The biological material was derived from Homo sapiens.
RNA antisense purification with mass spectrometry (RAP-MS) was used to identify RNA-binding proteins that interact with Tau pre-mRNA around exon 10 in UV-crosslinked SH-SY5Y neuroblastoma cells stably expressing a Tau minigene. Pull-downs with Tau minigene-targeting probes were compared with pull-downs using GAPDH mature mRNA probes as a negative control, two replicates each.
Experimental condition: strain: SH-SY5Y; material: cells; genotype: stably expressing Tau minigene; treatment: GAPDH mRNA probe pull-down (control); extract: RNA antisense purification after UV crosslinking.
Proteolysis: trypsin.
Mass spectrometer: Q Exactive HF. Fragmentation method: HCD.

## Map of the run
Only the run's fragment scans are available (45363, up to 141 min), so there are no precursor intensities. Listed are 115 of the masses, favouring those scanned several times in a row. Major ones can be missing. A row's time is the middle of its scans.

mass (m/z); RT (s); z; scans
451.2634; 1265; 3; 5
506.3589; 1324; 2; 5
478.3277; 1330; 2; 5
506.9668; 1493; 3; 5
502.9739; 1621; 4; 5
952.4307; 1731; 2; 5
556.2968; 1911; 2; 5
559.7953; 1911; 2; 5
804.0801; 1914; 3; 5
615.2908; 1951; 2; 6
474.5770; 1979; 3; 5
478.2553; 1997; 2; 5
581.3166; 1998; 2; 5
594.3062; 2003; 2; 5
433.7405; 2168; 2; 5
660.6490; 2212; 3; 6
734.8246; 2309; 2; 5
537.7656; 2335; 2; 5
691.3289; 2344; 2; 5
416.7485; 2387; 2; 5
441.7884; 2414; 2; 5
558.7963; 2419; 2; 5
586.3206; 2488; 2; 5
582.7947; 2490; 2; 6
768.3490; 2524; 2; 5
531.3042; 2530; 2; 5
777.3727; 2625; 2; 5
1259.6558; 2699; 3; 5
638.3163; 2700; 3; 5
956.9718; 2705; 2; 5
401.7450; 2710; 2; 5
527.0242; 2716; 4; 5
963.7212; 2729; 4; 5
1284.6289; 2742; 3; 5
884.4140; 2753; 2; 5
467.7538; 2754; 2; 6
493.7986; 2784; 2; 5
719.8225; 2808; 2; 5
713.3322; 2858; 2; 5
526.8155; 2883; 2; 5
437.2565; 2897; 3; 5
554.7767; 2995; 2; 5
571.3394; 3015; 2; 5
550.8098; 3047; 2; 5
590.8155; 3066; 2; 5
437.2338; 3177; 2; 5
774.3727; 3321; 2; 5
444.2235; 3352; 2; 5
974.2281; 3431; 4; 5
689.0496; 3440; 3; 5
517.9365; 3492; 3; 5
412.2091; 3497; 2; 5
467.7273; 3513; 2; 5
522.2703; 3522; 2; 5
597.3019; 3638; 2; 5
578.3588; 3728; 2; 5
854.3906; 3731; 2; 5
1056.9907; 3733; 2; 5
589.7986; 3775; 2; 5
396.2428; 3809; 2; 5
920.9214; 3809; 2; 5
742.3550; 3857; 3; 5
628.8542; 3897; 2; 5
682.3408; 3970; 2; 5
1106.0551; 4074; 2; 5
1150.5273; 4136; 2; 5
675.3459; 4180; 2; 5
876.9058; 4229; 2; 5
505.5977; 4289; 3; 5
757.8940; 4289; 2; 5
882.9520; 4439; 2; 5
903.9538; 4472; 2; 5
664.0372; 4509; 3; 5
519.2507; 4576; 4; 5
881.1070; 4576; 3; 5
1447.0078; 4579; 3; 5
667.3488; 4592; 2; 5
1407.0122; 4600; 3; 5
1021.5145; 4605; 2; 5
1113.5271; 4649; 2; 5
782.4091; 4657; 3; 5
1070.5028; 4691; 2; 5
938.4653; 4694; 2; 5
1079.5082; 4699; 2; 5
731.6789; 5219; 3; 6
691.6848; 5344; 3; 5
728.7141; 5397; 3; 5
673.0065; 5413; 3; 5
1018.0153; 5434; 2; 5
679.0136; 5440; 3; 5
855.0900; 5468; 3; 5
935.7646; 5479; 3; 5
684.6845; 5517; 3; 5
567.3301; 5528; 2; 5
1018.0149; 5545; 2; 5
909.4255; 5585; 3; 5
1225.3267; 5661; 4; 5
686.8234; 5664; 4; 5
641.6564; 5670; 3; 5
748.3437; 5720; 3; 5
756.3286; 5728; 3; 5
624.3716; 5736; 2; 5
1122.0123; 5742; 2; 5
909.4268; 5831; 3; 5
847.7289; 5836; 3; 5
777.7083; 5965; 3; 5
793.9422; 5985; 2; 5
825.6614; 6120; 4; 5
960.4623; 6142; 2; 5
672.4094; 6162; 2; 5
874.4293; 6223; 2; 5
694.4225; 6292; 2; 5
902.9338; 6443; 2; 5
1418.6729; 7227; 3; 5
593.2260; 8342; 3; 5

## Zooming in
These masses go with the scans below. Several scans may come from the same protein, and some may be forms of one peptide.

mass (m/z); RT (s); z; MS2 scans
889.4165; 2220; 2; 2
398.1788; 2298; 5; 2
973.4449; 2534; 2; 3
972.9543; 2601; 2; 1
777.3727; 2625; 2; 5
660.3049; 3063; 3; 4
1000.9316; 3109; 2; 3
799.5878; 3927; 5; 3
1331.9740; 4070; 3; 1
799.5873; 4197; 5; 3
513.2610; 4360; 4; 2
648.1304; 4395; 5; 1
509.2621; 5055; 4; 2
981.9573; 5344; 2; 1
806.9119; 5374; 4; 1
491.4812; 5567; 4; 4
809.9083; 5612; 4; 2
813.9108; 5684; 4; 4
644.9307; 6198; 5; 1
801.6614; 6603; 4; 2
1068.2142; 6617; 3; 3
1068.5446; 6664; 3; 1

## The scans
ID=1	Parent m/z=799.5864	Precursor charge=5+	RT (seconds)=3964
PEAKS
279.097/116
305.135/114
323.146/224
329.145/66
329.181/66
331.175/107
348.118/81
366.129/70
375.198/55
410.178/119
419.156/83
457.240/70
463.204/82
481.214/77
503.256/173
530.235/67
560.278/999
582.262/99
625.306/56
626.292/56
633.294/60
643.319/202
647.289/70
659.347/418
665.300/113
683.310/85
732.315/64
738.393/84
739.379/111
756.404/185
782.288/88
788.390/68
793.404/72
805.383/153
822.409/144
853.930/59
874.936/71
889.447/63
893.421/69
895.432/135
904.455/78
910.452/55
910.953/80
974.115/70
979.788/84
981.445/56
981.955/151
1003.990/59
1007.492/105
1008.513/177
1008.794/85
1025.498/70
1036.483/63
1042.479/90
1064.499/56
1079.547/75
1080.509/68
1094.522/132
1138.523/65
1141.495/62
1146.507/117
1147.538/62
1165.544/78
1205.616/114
Interpreted peaks: no ion series assigned
Possible peptides: not identified

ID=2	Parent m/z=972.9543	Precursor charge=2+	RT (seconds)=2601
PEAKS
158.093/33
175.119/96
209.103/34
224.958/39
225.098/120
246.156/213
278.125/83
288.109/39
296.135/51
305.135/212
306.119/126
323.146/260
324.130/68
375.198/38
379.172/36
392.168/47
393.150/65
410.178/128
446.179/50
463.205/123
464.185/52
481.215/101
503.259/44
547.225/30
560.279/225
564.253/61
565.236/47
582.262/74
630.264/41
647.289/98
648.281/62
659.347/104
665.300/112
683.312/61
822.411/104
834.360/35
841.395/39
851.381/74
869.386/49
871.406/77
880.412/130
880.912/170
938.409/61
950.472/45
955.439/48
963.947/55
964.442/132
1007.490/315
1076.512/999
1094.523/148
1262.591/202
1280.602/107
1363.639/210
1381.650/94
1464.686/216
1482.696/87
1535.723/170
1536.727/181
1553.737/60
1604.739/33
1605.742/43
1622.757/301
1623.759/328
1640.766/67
Interpreted peaks:
158.09	a2
175.12	y1
209.10	AH internal
225.10	HS internal
246.16	y2
278.13	AHS-H2O internal
296.14	AHS internal
305.14	b3-H2O
306.12	b3-NH3
323.15	b3
375.20	y3
392.17	b4-H2O
393.15	b4-NH3
410.18	b4
463.21	b5-H2O
464.19	b5-NH3
481.22	b5
503.26	y5
560.28	y6
564.25	b6-H2O
565.24	b6-NH3
582.26	b6
659.35	y7
665.30	b7-H2O
683.31	b7
822.41	y8
841.40	a8
851.38	b8-H2O
869.39	b8
871.41	y17-H2O^2
880.41	y17^2
880.91	y17^2 M+1
938.41	b9
950.47	y9
963.95	parent-H2O^2
964.44	parent-NH3^2
1007.49	y10
1076.51	y11
1262.59	y12
1363.64	y13
1464.69	y14
1535.72	y15
1536.73	y15 M+1
1604.74	y16-H2O
1605.74	y16-NH3
1622.76	y16
1623.76	y16 M+1
Possible peptides:
#1 NAHSATTWS[Dehydrated]GQYVGGAEAR | toss-up, 60%
#2 NAHSATT[Dehydrated]WSGQYVGGAEAR | long shot, 25%

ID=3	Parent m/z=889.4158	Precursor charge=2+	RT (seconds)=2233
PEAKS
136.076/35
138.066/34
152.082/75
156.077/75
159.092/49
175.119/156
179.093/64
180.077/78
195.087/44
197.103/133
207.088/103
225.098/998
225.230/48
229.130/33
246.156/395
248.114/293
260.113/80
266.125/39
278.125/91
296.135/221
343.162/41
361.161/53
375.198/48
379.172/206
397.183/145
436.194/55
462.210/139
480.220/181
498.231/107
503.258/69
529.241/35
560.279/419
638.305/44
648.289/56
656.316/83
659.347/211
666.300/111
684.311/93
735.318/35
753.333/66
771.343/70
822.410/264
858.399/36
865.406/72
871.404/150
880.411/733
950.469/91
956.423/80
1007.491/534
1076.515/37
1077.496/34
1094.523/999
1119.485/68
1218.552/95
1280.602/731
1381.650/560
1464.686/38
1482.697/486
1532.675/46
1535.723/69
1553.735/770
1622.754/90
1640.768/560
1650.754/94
Interpreted peaks:
136.08	Imm-Y
159.09	Imm-W
175.12	y1
197.10	a2
207.09	b2-H2O
225.10	b2
229.13	y2-NH3
246.16	y2
278.13	b3-H2O
296.14	b3
375.20	y3
379.17	b4-H2O
397.18	b4
480.22	b5-H2O
498.23	b5
503.26	y5
560.28	y6
656.32	a6
659.35	y7
666.30	b6-H2O
684.31	b6
753.33	b7-H2O
771.34	b7
822.41	y8
880.41	parent-H2O^2
950.47	y9
956.42	b9
1007.49	y10
1076.52	y11-H2O
1077.50	y11-NH3
1094.52	y11
1119.49	b10
1218.55	b11
1280.60	y12
1381.65	y13
1464.69	y14-H2O
1482.70	y14
1532.68	b15
1535.72	y15-H2O
1553.74	y15
1622.75	y16-H2O
1640.77	y16
Possible peptides:
#1 HSATTWSGQYVGGAEAR | near certain, 99%

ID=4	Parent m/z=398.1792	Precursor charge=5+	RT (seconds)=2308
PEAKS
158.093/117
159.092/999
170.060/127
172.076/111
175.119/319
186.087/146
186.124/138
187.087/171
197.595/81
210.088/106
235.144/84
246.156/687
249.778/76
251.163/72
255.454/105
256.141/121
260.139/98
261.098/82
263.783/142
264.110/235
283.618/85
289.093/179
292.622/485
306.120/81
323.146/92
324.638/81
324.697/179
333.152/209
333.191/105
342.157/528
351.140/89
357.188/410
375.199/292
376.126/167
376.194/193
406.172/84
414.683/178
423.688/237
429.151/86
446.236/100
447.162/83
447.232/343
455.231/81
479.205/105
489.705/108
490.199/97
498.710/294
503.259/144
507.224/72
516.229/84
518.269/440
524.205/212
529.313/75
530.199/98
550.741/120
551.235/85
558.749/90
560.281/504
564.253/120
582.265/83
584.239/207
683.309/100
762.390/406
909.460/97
Interpreted peaks: no ion series assigned
Possible peptides: unidentified

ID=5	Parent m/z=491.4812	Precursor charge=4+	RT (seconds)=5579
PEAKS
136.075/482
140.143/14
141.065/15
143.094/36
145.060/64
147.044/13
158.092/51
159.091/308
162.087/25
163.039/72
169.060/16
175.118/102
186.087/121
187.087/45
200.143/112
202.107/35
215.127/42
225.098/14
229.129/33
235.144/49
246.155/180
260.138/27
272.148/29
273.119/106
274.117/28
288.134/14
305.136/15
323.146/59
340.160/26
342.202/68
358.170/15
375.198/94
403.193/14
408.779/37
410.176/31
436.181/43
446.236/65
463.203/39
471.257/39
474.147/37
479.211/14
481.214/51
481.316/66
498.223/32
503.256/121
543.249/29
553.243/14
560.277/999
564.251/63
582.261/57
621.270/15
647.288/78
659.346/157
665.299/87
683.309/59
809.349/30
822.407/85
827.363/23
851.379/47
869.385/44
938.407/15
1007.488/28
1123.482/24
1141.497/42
Compared with scan 3, this peptide measures about 185.08 Da heavier. The peaks in common include that scan's y1, y2, y3, y5, y6, y7, y8 and y10. Moved by the same mass: scan 3's b2 to 410.18 (b4 here), b3 to 481.21 (b5 here), b4 to 582.26 (b6 here), b5 to 683.31 (b7 here), b6 to 869.39 (b8 here).
Interpreted peaks:
136.08	Imm-Y
145.06	SG internal
158.09	a2
159.09	Imm-W
169.06	b2-NH3
175.12	y1
186.09	b2
225.10	HS internal
229.13	y2-NH3
246.16	y2
260.14	TW-CO internal
273.12	SGQ internal
274.12	WS internal
288.13	TW internal
305.14	b3-H2O
323.15	b3
358.17	y3-NH3
375.20	y3
403.19	y8-NH3^2
410.18	b4
436.18	SGQY internal
446.24	y4
463.20	b5-H2O
481.21	b5
498.22	b10-H2O^2
503.26	y5
543.25	y6-NH3
560.28	y6
564.25	b6-H2O
582.26	b6
659.35	y7
665.30	b7-H2O
683.31	b7
822.41	y8
851.38	b8-H2O
869.39	b8
938.41	b9-H2O
1007.49	y10
1123.48	b11-H2O
1141.50	b11
Possible peptides:
#1 NAHSATTWSGQYVGGAEAR | near certain, 99%

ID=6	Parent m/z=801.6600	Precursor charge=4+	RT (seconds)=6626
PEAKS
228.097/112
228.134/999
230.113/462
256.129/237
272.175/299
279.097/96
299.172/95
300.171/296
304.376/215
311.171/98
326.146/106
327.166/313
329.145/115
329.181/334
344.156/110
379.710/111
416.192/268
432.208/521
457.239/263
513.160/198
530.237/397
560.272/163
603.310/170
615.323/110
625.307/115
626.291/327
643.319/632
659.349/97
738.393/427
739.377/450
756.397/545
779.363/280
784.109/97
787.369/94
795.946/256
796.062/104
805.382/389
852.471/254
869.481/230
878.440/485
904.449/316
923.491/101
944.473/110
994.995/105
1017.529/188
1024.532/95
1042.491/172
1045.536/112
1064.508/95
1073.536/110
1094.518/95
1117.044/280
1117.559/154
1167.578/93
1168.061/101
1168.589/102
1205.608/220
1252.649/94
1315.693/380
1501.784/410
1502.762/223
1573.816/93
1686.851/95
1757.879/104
Interpreted peaks:
228.13	b2
230.11	TQ internal
272.18	WL-CO internal
300.17	WL internal
311.17	b3-H2O
326.15	NTQ-H2O internal
329.18	b3
344.16	NTQ internal
416.19	TQW internal
457.24	b4
530.24	NTQW internal
603.31	y11^2
615.32	a5
625.31	b5-H2O
626.29	b5-NH3
643.32	b5
738.39	b6-H2O
739.38	b6-NH3
756.40	b6
787.37	y7-H2O
805.38	y7
869.48	b7
904.45	y8
944.47	y17^2
995.00	y18^2
1017.53	y9
1168.06	y22^2
1205.61	y11
1315.69	y12-H2O
1501.78	y13-H2O
1502.76	y13-NH3
1573.82	y14-NH3
Possible peptides:
#1 INTQWLLTSGTTEAN[Ammonia-loss]AWKSTLVGHDTFTK | long shot, 30%

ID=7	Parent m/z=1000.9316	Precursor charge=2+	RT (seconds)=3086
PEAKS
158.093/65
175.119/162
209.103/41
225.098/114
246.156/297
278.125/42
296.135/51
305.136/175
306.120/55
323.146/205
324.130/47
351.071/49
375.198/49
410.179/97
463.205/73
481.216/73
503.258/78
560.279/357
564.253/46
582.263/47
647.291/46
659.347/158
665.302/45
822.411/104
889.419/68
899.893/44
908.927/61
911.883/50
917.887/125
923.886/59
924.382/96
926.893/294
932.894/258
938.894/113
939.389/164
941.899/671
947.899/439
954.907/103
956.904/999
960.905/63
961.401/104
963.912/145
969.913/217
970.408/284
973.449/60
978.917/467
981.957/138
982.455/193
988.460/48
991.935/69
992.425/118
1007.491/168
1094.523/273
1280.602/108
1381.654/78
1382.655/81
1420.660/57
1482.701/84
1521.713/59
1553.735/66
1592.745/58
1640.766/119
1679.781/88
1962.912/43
Interpreted peaks: no ion series assigned
Possible peptides: unknown

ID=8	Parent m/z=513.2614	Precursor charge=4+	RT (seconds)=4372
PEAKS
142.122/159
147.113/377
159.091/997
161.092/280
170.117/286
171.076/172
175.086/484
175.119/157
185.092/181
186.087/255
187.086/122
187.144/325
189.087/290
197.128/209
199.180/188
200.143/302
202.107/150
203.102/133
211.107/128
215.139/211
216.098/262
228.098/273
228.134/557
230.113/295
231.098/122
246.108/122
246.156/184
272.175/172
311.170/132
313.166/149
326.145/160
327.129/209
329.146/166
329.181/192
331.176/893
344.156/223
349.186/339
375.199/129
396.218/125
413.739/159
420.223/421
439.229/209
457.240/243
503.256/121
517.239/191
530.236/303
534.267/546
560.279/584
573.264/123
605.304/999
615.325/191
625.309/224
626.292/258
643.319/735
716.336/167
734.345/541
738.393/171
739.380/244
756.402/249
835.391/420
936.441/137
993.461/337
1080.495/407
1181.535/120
Interpreted peaks:
147.11	y1
159.09	Imm-W
161.09	TS-CO internal
171.08	TS-H2O internal
185.09	TT-H2O internal
186.09	AN internal
187.14	LT-CO internal
189.09	TS internal
197.13	LT-H2O internal
203.10	TT internal
211.11	b2-NH3
215.14	LT internal
216.10	NT internal
228.10	TSG-H2O internal
228.13	b2
230.11	TQ internal
231.10	TE internal
246.11	TSG internal
311.17	b3-H2O
326.15	NTQ-H2O internal
329.18	b3
331.18	y2-H2O
344.16	NTQ internal
349.19	y2
420.22	y3
439.23	b4-H2O
457.24	b4
517.24	y4-NH3
530.24	NTQW internal
534.27	y4
605.30	y5
615.33	a5
625.31	b5-H2O
626.29	b5-NH3
643.32	b5
716.34	y6-H2O
734.35	y6
738.39	b6-H2O
739.38	b6-NH3
756.40	b6
835.39	y7
936.44	y8
993.46	y9
1080.50	y10
1181.54	y11
Possible peptides:
#1 INTQWLLTSGTTEANAW[Oxidation]K | very likely, 90%

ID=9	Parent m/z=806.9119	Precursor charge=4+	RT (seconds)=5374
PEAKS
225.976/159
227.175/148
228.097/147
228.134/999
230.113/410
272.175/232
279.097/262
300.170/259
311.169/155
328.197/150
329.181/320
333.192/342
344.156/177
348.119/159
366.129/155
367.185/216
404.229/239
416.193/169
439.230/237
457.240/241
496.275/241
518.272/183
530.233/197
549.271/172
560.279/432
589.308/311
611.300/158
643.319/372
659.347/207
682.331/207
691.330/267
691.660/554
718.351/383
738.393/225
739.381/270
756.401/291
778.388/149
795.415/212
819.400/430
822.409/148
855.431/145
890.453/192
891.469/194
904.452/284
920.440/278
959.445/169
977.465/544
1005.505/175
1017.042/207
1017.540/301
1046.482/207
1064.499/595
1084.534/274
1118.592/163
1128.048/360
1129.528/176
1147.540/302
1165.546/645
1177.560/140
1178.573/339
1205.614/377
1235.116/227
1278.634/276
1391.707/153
Relative to scan 8, the neutral mass is about 1174.60 Da heavier. The peaks in common include that scan's b2, b3, b4, b5 and b6.
Interpreted peaks:
228.13	b2
311.17	b3-H2O
329.18	b3
344.16	NTQ internal
416.19	TQW internal
439.23	b4-H2O
457.24	b4
496.28	y4
530.23	NTQW internal
611.30	y5
643.32	b5
738.39	b6-H2O
739.38	b6-NH3
756.40	b6
890.45	y16^2
904.45	y8
1005.51	y18^2
1017.54	y9
1084.53	y20^2
1118.59	y10
1128.05	y21^2
1178.57	y22^2
1205.61	y11
1235.12	y23^2
Possible peptides:
#1 INTQWLLTSGTTEANAW[Trp->Kynurenin]KSTLVGHDTFTK | very likely, 85%

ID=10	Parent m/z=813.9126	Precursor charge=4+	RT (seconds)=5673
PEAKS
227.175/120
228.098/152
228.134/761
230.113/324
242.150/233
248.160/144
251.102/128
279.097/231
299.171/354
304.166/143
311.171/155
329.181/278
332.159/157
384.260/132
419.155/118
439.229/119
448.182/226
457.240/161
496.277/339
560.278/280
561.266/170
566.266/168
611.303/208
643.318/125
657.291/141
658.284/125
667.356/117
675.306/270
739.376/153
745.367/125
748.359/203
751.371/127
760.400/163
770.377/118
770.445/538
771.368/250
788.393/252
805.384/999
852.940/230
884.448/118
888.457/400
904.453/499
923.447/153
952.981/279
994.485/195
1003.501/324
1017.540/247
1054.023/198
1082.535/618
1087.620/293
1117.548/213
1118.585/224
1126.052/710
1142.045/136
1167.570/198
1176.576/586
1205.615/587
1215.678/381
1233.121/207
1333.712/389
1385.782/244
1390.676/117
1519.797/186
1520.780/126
Relative to scan 9, the neutral mass is about 28.00 Da heavier. Recurring here: scan 9's b3, b4, y4, y5, y8, y9, y10 and y11.
Interpreted peaks:
227.18	LL internal
228.13	b2
230.11	TQ internal
248.16	y2
304.17	W[Dioxidation]L-CO internal
311.17	b3-H2O
329.18	b3
332.16	W[Dioxidation]L internal
439.23	b4-H2O
448.18	TQW[Dioxidation] internal
457.24	b4
496.28	y4
561.27	TQW[Dioxidation]L internal
611.30	y5
658.28	b5-NH3
667.36	y12^2
675.31	b5
748.36	y6
760.40	y13^2
770.38	b6-H2O
771.37	b6-NH3
788.39	b6
805.38	y7
852.94	y15^2
884.45	b7-NH3
888.46	y16^2
904.45	y8
952.98	y17^2
1003.50	y18^2
1017.54	y9
1054.02	y19^2
1082.54	y20^2
1117.55	y21-NH3^2
1118.59	y10
1126.05	y21^2
1167.57	y22-H2O^2
1176.58	y22^2
1205.62	y11
1233.12	y23^2
1333.71	y12
1519.80	y13
Possible peptides:
#1 INTQW[Dioxidation]LLTSGTTEANAWKSTLVGHDTFTK | very likely, 90%

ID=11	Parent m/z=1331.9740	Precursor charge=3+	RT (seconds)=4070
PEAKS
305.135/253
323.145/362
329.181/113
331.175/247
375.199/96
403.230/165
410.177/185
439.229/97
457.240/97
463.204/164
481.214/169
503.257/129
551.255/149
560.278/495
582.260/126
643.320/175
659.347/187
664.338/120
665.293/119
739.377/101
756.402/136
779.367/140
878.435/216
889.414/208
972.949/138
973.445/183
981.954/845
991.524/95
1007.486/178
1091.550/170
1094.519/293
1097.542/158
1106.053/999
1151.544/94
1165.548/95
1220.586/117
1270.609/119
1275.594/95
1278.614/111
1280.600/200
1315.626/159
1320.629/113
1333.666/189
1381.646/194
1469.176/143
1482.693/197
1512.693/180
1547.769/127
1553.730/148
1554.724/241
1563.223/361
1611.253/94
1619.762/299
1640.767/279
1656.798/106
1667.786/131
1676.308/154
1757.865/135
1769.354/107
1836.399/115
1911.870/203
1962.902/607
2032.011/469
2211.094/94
Interpreted peaks:
305.14	b3-H2O
323.15	b3
410.18	b4
463.20	b5-H2O
481.21	b5
582.26	b6
665.29	b7-H2O
972.95	b19^2
973.45	b19^2 M+1
1165.55	y11
1836.40	y34^2
2032.01	y18-H2O
Possible peptides:
#1 NAHSATTWSGQYVGGAEARINTQW[Oxidation]LLTSGTTEANAWK | long shot, 15%
#2 NAHSATTW[Oxidation]SGQYVGGAEARINTQWLLTSGTTEANAWK | long shot, 15%

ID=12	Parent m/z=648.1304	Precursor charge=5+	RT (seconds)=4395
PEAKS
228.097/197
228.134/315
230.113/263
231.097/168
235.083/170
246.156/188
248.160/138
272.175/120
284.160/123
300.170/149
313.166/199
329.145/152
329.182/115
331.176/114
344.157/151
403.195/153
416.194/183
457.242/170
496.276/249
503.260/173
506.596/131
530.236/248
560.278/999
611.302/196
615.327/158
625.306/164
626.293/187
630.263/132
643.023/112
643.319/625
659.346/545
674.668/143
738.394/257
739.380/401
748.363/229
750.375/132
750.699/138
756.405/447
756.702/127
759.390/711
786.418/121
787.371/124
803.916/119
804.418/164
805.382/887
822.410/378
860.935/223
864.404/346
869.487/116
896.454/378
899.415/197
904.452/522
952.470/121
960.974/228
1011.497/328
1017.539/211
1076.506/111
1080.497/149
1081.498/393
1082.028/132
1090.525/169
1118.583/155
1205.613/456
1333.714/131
Against scan 8, the neutral mass is about 1186.60 Da heavier. The peaks in common include that scan's b2, b3, b4, b5 and b6. Moved by the same mass: scan 8's y1 to 1333.71 (y12 here).
Interpreted peaks:
228.13	b2
230.11	TQ internal
231.10	TE internal
248.16	y2
272.18	WL-CO internal
300.17	WL internal
329.18	b3
331.18	W[Oxidation]K internal
344.16	NTQ internal
403.20	y7^2
416.19	TQW internal
457.24	b4
496.28	y4
530.24	NTQW internal
611.30	y5
615.33	a5
625.31	b5-H2O
626.29	b5-NH3
643.32	b5
674.67	y18^3
738.39	b6-H2O
739.38	b6-NH3
748.36	y6
756.41	b6
759.39	y13-H2O^2
787.37	y7-H2O
803.92	y14^2
804.42	y14^2 M+1
805.38	y7
860.94	y15^2
869.49	b7
896.45	y16^2
904.45	y8
952.47	y17-NH3^2
960.97	y17^2
1011.50	y18^2
1017.54	y9
1082.03	y20-NH3^2
1090.53	y20^2
1118.58	y10
1205.61	y11
1333.71	y12
Possible peptides:
#1 INTQWLLTSGTTEANAW[Oxidation]KSTLVGHDTFTK | likely, 75%

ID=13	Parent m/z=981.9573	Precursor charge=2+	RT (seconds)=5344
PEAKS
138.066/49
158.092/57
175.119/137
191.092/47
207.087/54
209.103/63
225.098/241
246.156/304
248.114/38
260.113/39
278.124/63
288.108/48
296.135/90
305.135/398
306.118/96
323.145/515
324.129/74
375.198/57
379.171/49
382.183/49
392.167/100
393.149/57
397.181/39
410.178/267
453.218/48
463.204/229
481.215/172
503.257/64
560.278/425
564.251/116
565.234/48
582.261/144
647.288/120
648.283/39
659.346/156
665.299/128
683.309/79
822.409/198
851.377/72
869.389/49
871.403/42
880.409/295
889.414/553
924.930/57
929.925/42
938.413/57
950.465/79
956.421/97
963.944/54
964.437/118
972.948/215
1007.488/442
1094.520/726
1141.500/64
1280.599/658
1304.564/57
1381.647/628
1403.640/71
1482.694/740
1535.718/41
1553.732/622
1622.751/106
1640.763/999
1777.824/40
The same neutral mass as scan 5, in a different charge state, but 4 min earlier. The peaks in common include scan 5's y1, y2, y3, y5, y6, y7, y8 and y10.
Interpreted peaks:
158.09	a2
175.12	y1
207.09	HS-H2O internal
209.10	AH internal
225.10	HS internal
246.16	y2
278.12	AHS-H2O internal
296.14	AHS internal
305.14	b3-H2O
306.12	b3-NH3
323.15	b3
375.20	y3
382.18	a4
392.17	b4-H2O
393.15	b4-NH3
397.18	HSAT internal
410.18	b4
453.22	a5
463.20	b5-H2O
481.22	b5
503.26	y5
560.28	y6
564.25	b6-H2O
565.23	b6-NH3
582.26	b6
659.35	y7
665.30	b7-H2O
683.31	b7
822.41	y8
851.38	b8-H2O
869.39	b8
880.41	y17-H2O^2
889.41	y17^2
924.93	y18^2
938.41	b9-H2O
950.47	y9
956.42	b9
972.95	parent-H2O^2
1007.49	y10
1094.52	y11
1141.50	b11
1280.60	y12
1304.56	b12
1381.65	y13
1403.64	b13
1482.69	y14
1535.72	y15-H2O
1553.73	y15
1622.75	y16-H2O
1640.76	y16
1777.82	y17
Possible peptides:
#1 NAHSATTWSGQYVGGAEAR | near certain, 99%

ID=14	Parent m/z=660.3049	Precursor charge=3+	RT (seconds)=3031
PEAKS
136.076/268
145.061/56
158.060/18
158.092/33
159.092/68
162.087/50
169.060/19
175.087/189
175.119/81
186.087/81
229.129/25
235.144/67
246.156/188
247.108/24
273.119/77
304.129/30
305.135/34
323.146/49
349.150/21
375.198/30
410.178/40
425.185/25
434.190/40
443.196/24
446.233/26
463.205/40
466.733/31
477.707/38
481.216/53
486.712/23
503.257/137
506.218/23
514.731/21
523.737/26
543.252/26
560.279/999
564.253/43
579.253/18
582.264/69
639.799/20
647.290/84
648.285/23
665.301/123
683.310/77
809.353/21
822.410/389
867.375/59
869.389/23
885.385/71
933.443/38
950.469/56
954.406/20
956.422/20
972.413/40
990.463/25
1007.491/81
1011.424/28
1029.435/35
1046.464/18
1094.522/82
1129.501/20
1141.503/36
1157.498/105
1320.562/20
Relative to scan 13, this peptide measures about 15.99 Da heavier. Shared peaks include scan 13's y2, y3, y5, y6, y8, y9, y10 and y11. Moved by the same mass: that scan's b8 to 885.39, b9 to 972.41, b11 to 1157.50, b12 to 1320.56.
Interpreted peaks:
136.08	Imm-Y
145.06	SG internal
158.09	a2
159.09	Imm-W
169.06	b2-NH3
175.12	y1
186.09	b2
229.13	y2-NH3
246.16	y2
273.12	SGQ internal
304.13	TW[Oxidation] internal
305.14	b3-H2O
323.15	b3
349.15	GQY internal
375.20	y3
410.18	b4
434.19	b8-H2O^2
443.20	b8^2
446.23	y4
463.21	b5-H2O
466.73	y9-H2O^2
477.71	b9-H2O^2
481.22	b5
486.71	b9^2
503.26	y5
506.22	b10-H2O^2
543.25	y6-NH3
560.28	y6
564.25	b6-H2O
579.25	b11^2
582.26	b6
639.80	y12-H2O^2
665.30	b7-H2O
683.31	b7
822.41	y8
867.38	b17^2
885.39	b8
933.44	y9-NH3
950.47	y9
954.41	b9-H2O
972.41	b9
990.46	y10-NH3
1007.49	y10
1011.42	b10-H2O
1029.44	b10
1094.52	y11
1129.50	a11
1157.50	b11
1320.56	b12
Possible peptides:
#1 NAHSATTW[Oxidation]SGQYVGGAEAR | very likely, 90%

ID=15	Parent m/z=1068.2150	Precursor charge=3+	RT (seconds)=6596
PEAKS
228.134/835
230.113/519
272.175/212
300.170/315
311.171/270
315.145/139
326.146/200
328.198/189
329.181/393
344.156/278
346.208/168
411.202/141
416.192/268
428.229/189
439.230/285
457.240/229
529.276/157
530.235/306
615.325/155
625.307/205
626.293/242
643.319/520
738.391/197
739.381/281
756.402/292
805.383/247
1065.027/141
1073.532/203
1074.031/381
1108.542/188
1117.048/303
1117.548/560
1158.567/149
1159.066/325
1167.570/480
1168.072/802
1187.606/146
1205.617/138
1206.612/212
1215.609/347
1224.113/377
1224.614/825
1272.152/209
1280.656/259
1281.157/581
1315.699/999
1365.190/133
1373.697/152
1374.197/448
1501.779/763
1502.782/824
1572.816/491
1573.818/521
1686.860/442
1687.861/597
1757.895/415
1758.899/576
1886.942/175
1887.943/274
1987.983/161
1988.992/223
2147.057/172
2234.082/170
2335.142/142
Interpreted peaks:
228.13	b2
230.11	TQ internal
272.18	WL-CO internal
300.17	WL internal
311.17	b3-H2O
315.15	QW internal
326.15	NTQ-H2O internal
329.18	b3
344.16	NTQ internal
416.19	TQW internal
428.23	QWL internal
439.23	b4-H2O
457.24	b4
529.28	TQWL internal
530.24	NTQW internal
615.33	a5
625.31	b5-H2O
626.29	b5-NH3
643.32	b5
738.39	b6-H2O
739.38	b6-NH3
756.40	b6
805.38	y7
1065.03	y20-NH3^2
1073.53	y20^2
1074.03	y20^2 M+1
1108.54	y21-NH3^2
1117.05	y21^2
1117.55	y21^2 M+1
1158.57	y22-H2O^2
1159.07	y22-NH3^2
1167.57	y22^2
1168.07	y22^2 M+1
1187.61	y11
1215.61	y23-NH3^2
1224.11	y23^2
1224.61	y23^2 M+1
1272.15	y24-NH3^2
1280.66	y24^2
1281.16	y24^2 M+1
1315.70	y12
1365.19	y25-NH3^2
1373.70	y25^2
1374.20	y25^2 M+1
1501.78	y13
1502.78	y13 M+1
1572.82	y14
1573.82	y14 M+1
1686.86	y15
1687.86	y15 M+1
1757.90	y16
1758.90	y16 M+1
1886.94	y17
1887.94	y17 M+1
1987.98	y18
1988.99	y18 M+1
Possible peptides:
#1 INTQWLLTSGTTEANAWKS[Dehydrated]TLVGHDTFTK | toss-up, 50%
#2 INTQWLLTSGTTEANAWKST[Dehydrated]LVGHDTFTK | long shot, 35%

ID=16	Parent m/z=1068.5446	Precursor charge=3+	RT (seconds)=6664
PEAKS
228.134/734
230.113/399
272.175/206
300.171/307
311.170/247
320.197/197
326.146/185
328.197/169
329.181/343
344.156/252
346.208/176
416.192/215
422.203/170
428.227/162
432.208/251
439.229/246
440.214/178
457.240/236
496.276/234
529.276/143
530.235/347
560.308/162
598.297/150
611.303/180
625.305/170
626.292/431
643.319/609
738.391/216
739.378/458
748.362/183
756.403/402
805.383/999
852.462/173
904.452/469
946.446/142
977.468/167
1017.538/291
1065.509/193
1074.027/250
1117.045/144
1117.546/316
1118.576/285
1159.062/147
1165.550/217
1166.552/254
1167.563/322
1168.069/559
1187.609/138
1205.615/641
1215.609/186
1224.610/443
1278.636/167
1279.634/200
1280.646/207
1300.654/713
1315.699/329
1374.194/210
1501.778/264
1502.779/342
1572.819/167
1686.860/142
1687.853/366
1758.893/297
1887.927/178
Interpreted peaks:
228.13	b2
230.11	TQ internal
272.18	WL-CO internal
300.17	WL internal
311.17	b3-H2O
326.15	NTQ-H2O internal
329.18	b3
344.16	NTQ internal
416.19	TQW internal
428.23	QWL internal
439.23	b4-H2O
440.21	b4-NH3
457.24	b4
496.28	y4
529.28	TQWL internal
530.24	NTQW internal
611.30	y5
625.31	b5-H2O
626.29	b5-NH3
643.32	b5
738.39	b6-H2O
739.38	b6-NH3
748.36	y6
756.40	b6
805.38	y7
852.46	b7-NH3
904.45	y8
1017.54	y9
1065.51	y20-NH3^2
1074.03	y20^2
1117.55	y21^2
1118.58	y10
1159.06	y22-H2O^2
1168.07	y22^2
1187.61	y11-H2O
1205.62	y11
1215.61	y23-H2O^2
1224.61	y23^2
1315.70	y12-H2O
1374.19	y25^2
1501.78	y13-H2O
1502.78	y13-NH3
1572.82	y14-H2O
1687.85	y15
1758.89	y16
1887.93	y17
Possible peptides:
#1 INTQWLLTSGTTEAN[Ammonia-loss]AWKSTLVGHDTFTK | long shot, 35%

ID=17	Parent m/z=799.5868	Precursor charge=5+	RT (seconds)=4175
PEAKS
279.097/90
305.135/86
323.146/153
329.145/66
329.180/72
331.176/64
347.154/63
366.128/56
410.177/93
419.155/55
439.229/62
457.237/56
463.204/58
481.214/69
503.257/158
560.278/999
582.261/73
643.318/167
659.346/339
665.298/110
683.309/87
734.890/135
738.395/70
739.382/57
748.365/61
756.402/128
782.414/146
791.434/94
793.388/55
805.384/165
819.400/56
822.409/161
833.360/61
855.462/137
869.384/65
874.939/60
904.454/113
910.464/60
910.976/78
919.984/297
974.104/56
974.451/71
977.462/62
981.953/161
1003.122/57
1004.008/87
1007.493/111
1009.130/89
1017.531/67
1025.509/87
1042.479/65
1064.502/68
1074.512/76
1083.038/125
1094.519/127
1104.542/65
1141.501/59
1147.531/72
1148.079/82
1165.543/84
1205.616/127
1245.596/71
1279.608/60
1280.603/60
Interpreted peaks: no ion series assigned
Possible peptides: none found

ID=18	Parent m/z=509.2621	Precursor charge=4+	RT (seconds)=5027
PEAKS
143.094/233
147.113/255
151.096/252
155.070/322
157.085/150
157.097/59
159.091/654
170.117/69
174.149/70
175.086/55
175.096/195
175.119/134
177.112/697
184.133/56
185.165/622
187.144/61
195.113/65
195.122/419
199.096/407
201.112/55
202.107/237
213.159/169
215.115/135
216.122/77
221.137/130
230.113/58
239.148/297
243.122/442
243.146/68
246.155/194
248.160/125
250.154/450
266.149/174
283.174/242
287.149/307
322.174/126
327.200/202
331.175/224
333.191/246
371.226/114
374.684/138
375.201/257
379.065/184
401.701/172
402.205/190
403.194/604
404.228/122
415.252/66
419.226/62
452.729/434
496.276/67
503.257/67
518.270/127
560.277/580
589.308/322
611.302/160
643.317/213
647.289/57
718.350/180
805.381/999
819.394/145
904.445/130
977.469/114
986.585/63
Relative to scan 8, this peptide measures about 16.00 Da lighter. The peaks in common include scan 8's b5 and y1. Shifted by that mass: that scan's y2 to 333.19, y3 to 404.23, y4 to 518.27, y5 to 589.31, y6 to 718.35.
Interpreted peaks:
147.11	y1
159.09	Imm-W
333.19	y2
404.23	y3
518.27	y4
589.31	y5
643.32	b5
718.35	y6
819.39	y7
977.47	y9
Possible peptides:
#1 INTQWLLTSGTTEANAWK | near certain, 99%

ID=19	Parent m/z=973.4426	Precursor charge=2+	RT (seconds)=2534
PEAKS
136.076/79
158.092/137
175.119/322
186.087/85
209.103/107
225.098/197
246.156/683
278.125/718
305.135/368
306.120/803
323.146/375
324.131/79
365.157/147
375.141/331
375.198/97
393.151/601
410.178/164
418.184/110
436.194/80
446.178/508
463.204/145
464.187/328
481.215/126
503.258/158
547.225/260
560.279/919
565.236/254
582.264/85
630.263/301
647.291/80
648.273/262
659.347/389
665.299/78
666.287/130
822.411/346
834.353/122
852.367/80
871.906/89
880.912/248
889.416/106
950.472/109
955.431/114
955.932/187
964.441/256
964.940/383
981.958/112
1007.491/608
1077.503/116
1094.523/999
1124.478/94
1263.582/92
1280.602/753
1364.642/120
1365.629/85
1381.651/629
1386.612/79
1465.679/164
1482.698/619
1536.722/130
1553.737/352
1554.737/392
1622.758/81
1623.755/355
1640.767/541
Interpreted peaks: no ion series assigned
Possible peptides: not identified

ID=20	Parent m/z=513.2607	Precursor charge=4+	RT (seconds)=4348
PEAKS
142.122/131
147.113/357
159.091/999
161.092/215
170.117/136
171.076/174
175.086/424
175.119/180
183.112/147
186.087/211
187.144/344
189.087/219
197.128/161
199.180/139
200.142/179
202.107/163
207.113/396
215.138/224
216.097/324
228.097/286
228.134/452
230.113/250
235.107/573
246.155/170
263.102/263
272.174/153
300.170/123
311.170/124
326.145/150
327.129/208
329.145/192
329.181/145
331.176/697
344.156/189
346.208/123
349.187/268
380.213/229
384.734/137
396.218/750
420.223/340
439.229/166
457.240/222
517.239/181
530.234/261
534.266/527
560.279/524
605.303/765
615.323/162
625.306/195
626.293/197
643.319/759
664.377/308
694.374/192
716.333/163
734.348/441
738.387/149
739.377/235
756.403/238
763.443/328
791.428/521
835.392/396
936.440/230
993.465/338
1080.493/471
The same precursor as scan 8 and at about the same time. The peaks in common include that scan's y3, y4, y5, y6, y7, y8, y9 and y10.
Interpreted peaks:
147.11	y1
159.09	Imm-W
161.09	TS-CO internal
171.08	TS-H2O internal
186.09	AN internal
187.14	LT-CO internal
189.09	TS internal
197.13	LT-H2O internal
200.14	a2
215.14	LT internal
216.10	NT internal
228.13	b2
230.11	TQ internal
272.17	WL-CO internal
300.17	WL internal
311.17	b3-H2O
326.15	NTQ-H2O internal
329.18	b3
331.18	y2-H2O
344.16	NTQ internal
349.19	y2
420.22	y3
439.23	b4-H2O
457.24	b4
517.24	y4-NH3
530.23	NTQW internal
534.27	y4
605.30	y5
615.32	a5
625.31	b5-H2O
626.29	b5-NH3
643.32	b5
716.33	y6-H2O
734.35	y6
738.39	b6-H2O
739.38	b6-NH3
756.40	b6
835.39	y7
936.44	y8
993.47	y9
1080.49	y10
Possible peptides:
#1 INTQWLLTSGTTEANAW[Oxidation]K | very likely, 90%

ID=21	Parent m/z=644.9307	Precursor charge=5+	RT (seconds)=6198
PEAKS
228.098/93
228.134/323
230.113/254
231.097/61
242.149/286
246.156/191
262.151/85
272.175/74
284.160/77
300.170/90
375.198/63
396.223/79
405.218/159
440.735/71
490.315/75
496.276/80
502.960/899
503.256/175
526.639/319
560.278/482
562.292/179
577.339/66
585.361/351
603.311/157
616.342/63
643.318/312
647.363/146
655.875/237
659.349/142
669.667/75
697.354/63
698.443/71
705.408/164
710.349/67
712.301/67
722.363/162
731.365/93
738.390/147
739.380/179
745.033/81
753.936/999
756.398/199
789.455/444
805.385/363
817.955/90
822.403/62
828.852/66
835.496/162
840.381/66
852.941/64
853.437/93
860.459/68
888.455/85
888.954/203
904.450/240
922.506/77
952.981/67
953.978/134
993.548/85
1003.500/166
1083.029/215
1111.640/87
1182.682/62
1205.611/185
Relative to scan 9, this peptide measures about 4.00 Da lighter. The peaks in common include that scan's b2, b5, b6, y4, y8 and y11. Shifted by that mass, divided by the ion's charge: scan 9's y16^2 to 888.46, y18^2 to 1003.50.
Interpreted peaks:
228.13	b2
496.28	y4
503.26	WKST internal
603.31	y11^2
643.32	b5
738.39	b6-H2O
739.38	b6-NH3
756.40	b6
805.39	y7
852.94	y15^2
853.44	y15^2 M+1
888.46	y16^2
904.45	y8
952.98	y17^2
1003.50	y18^2
1205.61	y11
Possible peptides:
#1 INTQWLLTSGTTEANAWKSTLVGHDTFTK | very likely, 90%

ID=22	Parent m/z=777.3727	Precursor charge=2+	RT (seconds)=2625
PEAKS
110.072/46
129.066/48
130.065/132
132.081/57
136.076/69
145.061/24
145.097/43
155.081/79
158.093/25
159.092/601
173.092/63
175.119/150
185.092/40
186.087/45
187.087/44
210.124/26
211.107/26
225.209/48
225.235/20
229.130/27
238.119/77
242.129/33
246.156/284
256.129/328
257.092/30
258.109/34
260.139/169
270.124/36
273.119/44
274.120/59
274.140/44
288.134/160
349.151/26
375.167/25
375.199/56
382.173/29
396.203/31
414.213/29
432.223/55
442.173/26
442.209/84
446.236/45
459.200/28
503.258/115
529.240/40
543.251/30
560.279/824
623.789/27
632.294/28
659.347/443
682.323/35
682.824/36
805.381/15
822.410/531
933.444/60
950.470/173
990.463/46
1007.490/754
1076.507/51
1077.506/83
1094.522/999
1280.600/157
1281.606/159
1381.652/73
Against scan 3, the neutral mass is about 224.09 Da lighter. Recurring here: that scan's y6, y7, y8, y9, y10, y11, y12 and y13. Shifted by that mass: scan 3's b4 to 173.09 (b2 here), b5 to 274.14 (b3 here).
Interpreted peaks:
129.07	GA internal
136.08	Imm-Y
145.06	SG internal
145.10	a2
155.08	b2-H2O
158.09	y1-NH3
159.09	Imm-W
173.09	b2
175.12	y1
186.09	GQ internal
229.13	y2-NH3
246.16	y2
256.13	b3-H2O
258.11	GAE internal
260.14	TW-CO internal
270.12	TW-H2O internal
273.12	SGQ internal
274.12	WS internal
274.14	b3
288.13	TW internal
349.15	GQY internal
375.17	TWS internal
375.20	y3
442.21	b4-H2O
446.24	y4
459.20	WSGQ internal
503.26	y5
529.24	b5-H2O
543.25	y6-NH3
560.28	y6
632.29	y12-NH3^2
659.35	y7
682.32	y13-H2O^2
682.82	y13-H2O^2 M+1
805.38	y8-NH3
822.41	y8
933.44	y9-NH3
950.47	y9
990.46	y10-NH3
1007.49	y10
1076.51	y11-H2O
1077.51	y11-NH3
1094.52	y11
1280.60	y12
1281.61	y12 M+1
1381.65	y13
Possible peptides:
#1 ATTWSGQYVGGAEAR | near certain, 99%

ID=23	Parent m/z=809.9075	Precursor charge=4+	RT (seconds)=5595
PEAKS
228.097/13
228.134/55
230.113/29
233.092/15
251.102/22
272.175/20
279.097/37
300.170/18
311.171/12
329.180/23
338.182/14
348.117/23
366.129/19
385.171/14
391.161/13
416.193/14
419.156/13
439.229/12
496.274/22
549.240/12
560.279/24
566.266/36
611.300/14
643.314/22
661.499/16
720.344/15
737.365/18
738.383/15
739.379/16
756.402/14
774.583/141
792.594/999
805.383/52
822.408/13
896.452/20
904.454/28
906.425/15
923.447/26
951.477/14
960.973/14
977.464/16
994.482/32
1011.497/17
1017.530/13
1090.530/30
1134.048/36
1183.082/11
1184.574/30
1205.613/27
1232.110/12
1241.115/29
Interpreted peaks:
228.13	b2
311.17	b3-H2O
329.18	b3
416.19	TQW internal
439.23	b4-H2O
496.27	y4
611.30	y5
643.31	b5
738.38	b6-H2O
739.38	b6-NH3
756.40	b6
805.38	y7
896.45	y16^2
904.45	y8
960.97	y17^2
1011.50	y18^2
1017.53	y9
1090.53	y20^2
1134.05	y21^2
1184.57	y22^2
1205.61	y11
1232.11	y23-H2O^2
1241.12	y23^2
Possible peptides:
#1 INTQWLLTSGTTEANAW[Oxidation]KSTLVGHDTFTK | long shot, 35%

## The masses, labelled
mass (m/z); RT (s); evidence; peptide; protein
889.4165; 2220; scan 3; HSATTWSGQYVGGAEAR; Streptavidin (P22629) of Streptomyces avidinii, a contaminant
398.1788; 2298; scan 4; no label; -
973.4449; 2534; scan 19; no label; -
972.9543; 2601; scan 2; NAHSATTWS[Dehydrated]GQYVGGAEAR (site uncertain); Streptavidin (P22629) of Streptomyces avidinii, a contaminant
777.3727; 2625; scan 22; ATTWSGQYVGGAEAR; Streptavidin (P22629) of Streptomyces avidinii, a contaminant
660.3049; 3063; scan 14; NAHSATTW[Oxidation]SGQYVGGAEAR; Streptavidin (P22629) of Streptomyces avidinii, a contaminant
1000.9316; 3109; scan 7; no label; -
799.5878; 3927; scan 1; no label; -
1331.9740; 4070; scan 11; NAHSATTWSGQYVGGAEARINTQW[Oxidation]LLTSGTTEANAWK (only a guess); Streptavidin (P22629) of Streptomyces avidinii, a contaminant, if the peptide is right
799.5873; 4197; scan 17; no label; -
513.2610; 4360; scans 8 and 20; INTQWLLTSGTTEANAW[Oxidation]K; Streptavidin (P22629) of Streptomyces avidinii, a contaminant
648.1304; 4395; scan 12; INTQWLLTSGTTEANAW[Oxidation]KSTLVGHDTFTK (uncertain); Streptavidin (P22629) of Streptomyces avidinii, a contaminant, if the peptide is right
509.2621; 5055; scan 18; INTQWLLTSGTTEANAWK; Streptavidin (P22629) of Streptomyces avidinii, a contaminant
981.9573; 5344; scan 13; NAHSATTWSGQYVGGAEAR; Streptavidin (P22629) of Streptomyces avidinii, a contaminant
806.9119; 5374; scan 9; INTQWLLTSGTTEANAW[Trp->Kynurenin]KSTLVGHDTFTK; Streptavidin (P22629) of Streptomyces avidinii, a contaminant
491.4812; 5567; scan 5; NAHSATTWSGQYVGGAEAR; Streptavidin (P22629) of Streptomyces avidinii, a contaminant
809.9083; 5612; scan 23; INTQWLLTSGTTEANAW[Oxidation]KSTLVGHDTFTK (only a guess); Streptavidin (P22629) of Streptomyces avidinii, a contaminant, if the peptide is right
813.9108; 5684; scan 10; INTQW[Dioxidation]LLTSGTTEANAWKSTLVGHDTFTK; Streptavidin (P22629) of Streptomyces avidinii, a contaminant
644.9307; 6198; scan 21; INTQWLLTSGTTEANAWKSTLVGHDTFTK; Streptavidin (P22629) of Streptomyces avidinii, a contaminant
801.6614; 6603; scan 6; INTQWLLTSGTTEAN[Ammonia-loss]AWKSTLVGHDTFTK (only a guess); Streptavidin (P22629) of Streptomyces avidinii, a contaminant, if the peptide is right
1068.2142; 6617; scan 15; INTQWLLTSGTTEANAWKS[Dehydrated]TLVGHDTFTK (only a guess); Streptavidin (P22629) of Streptomyces avidinii, a contaminant, if the peptide is right
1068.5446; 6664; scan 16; INTQWLLTSGTTEAN[Ammonia-loss]AWKSTLVGHDTFTK (only a guess); Streptavidin (P22629) of Streptomyces avidinii, a contaminant, if the peptide is right

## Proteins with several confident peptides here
- Scans 2, 3, 5, 8, 9, 10, 13, 14, 18, 20, 21 and 22: 5 peptides of Streptavidin (P22629, Streptomyces avidinii), a common contaminant. These scans cover residues 109-156 of its 183 residues. Scans 6, 11, 12, 15, 16 and 23 may belong here too.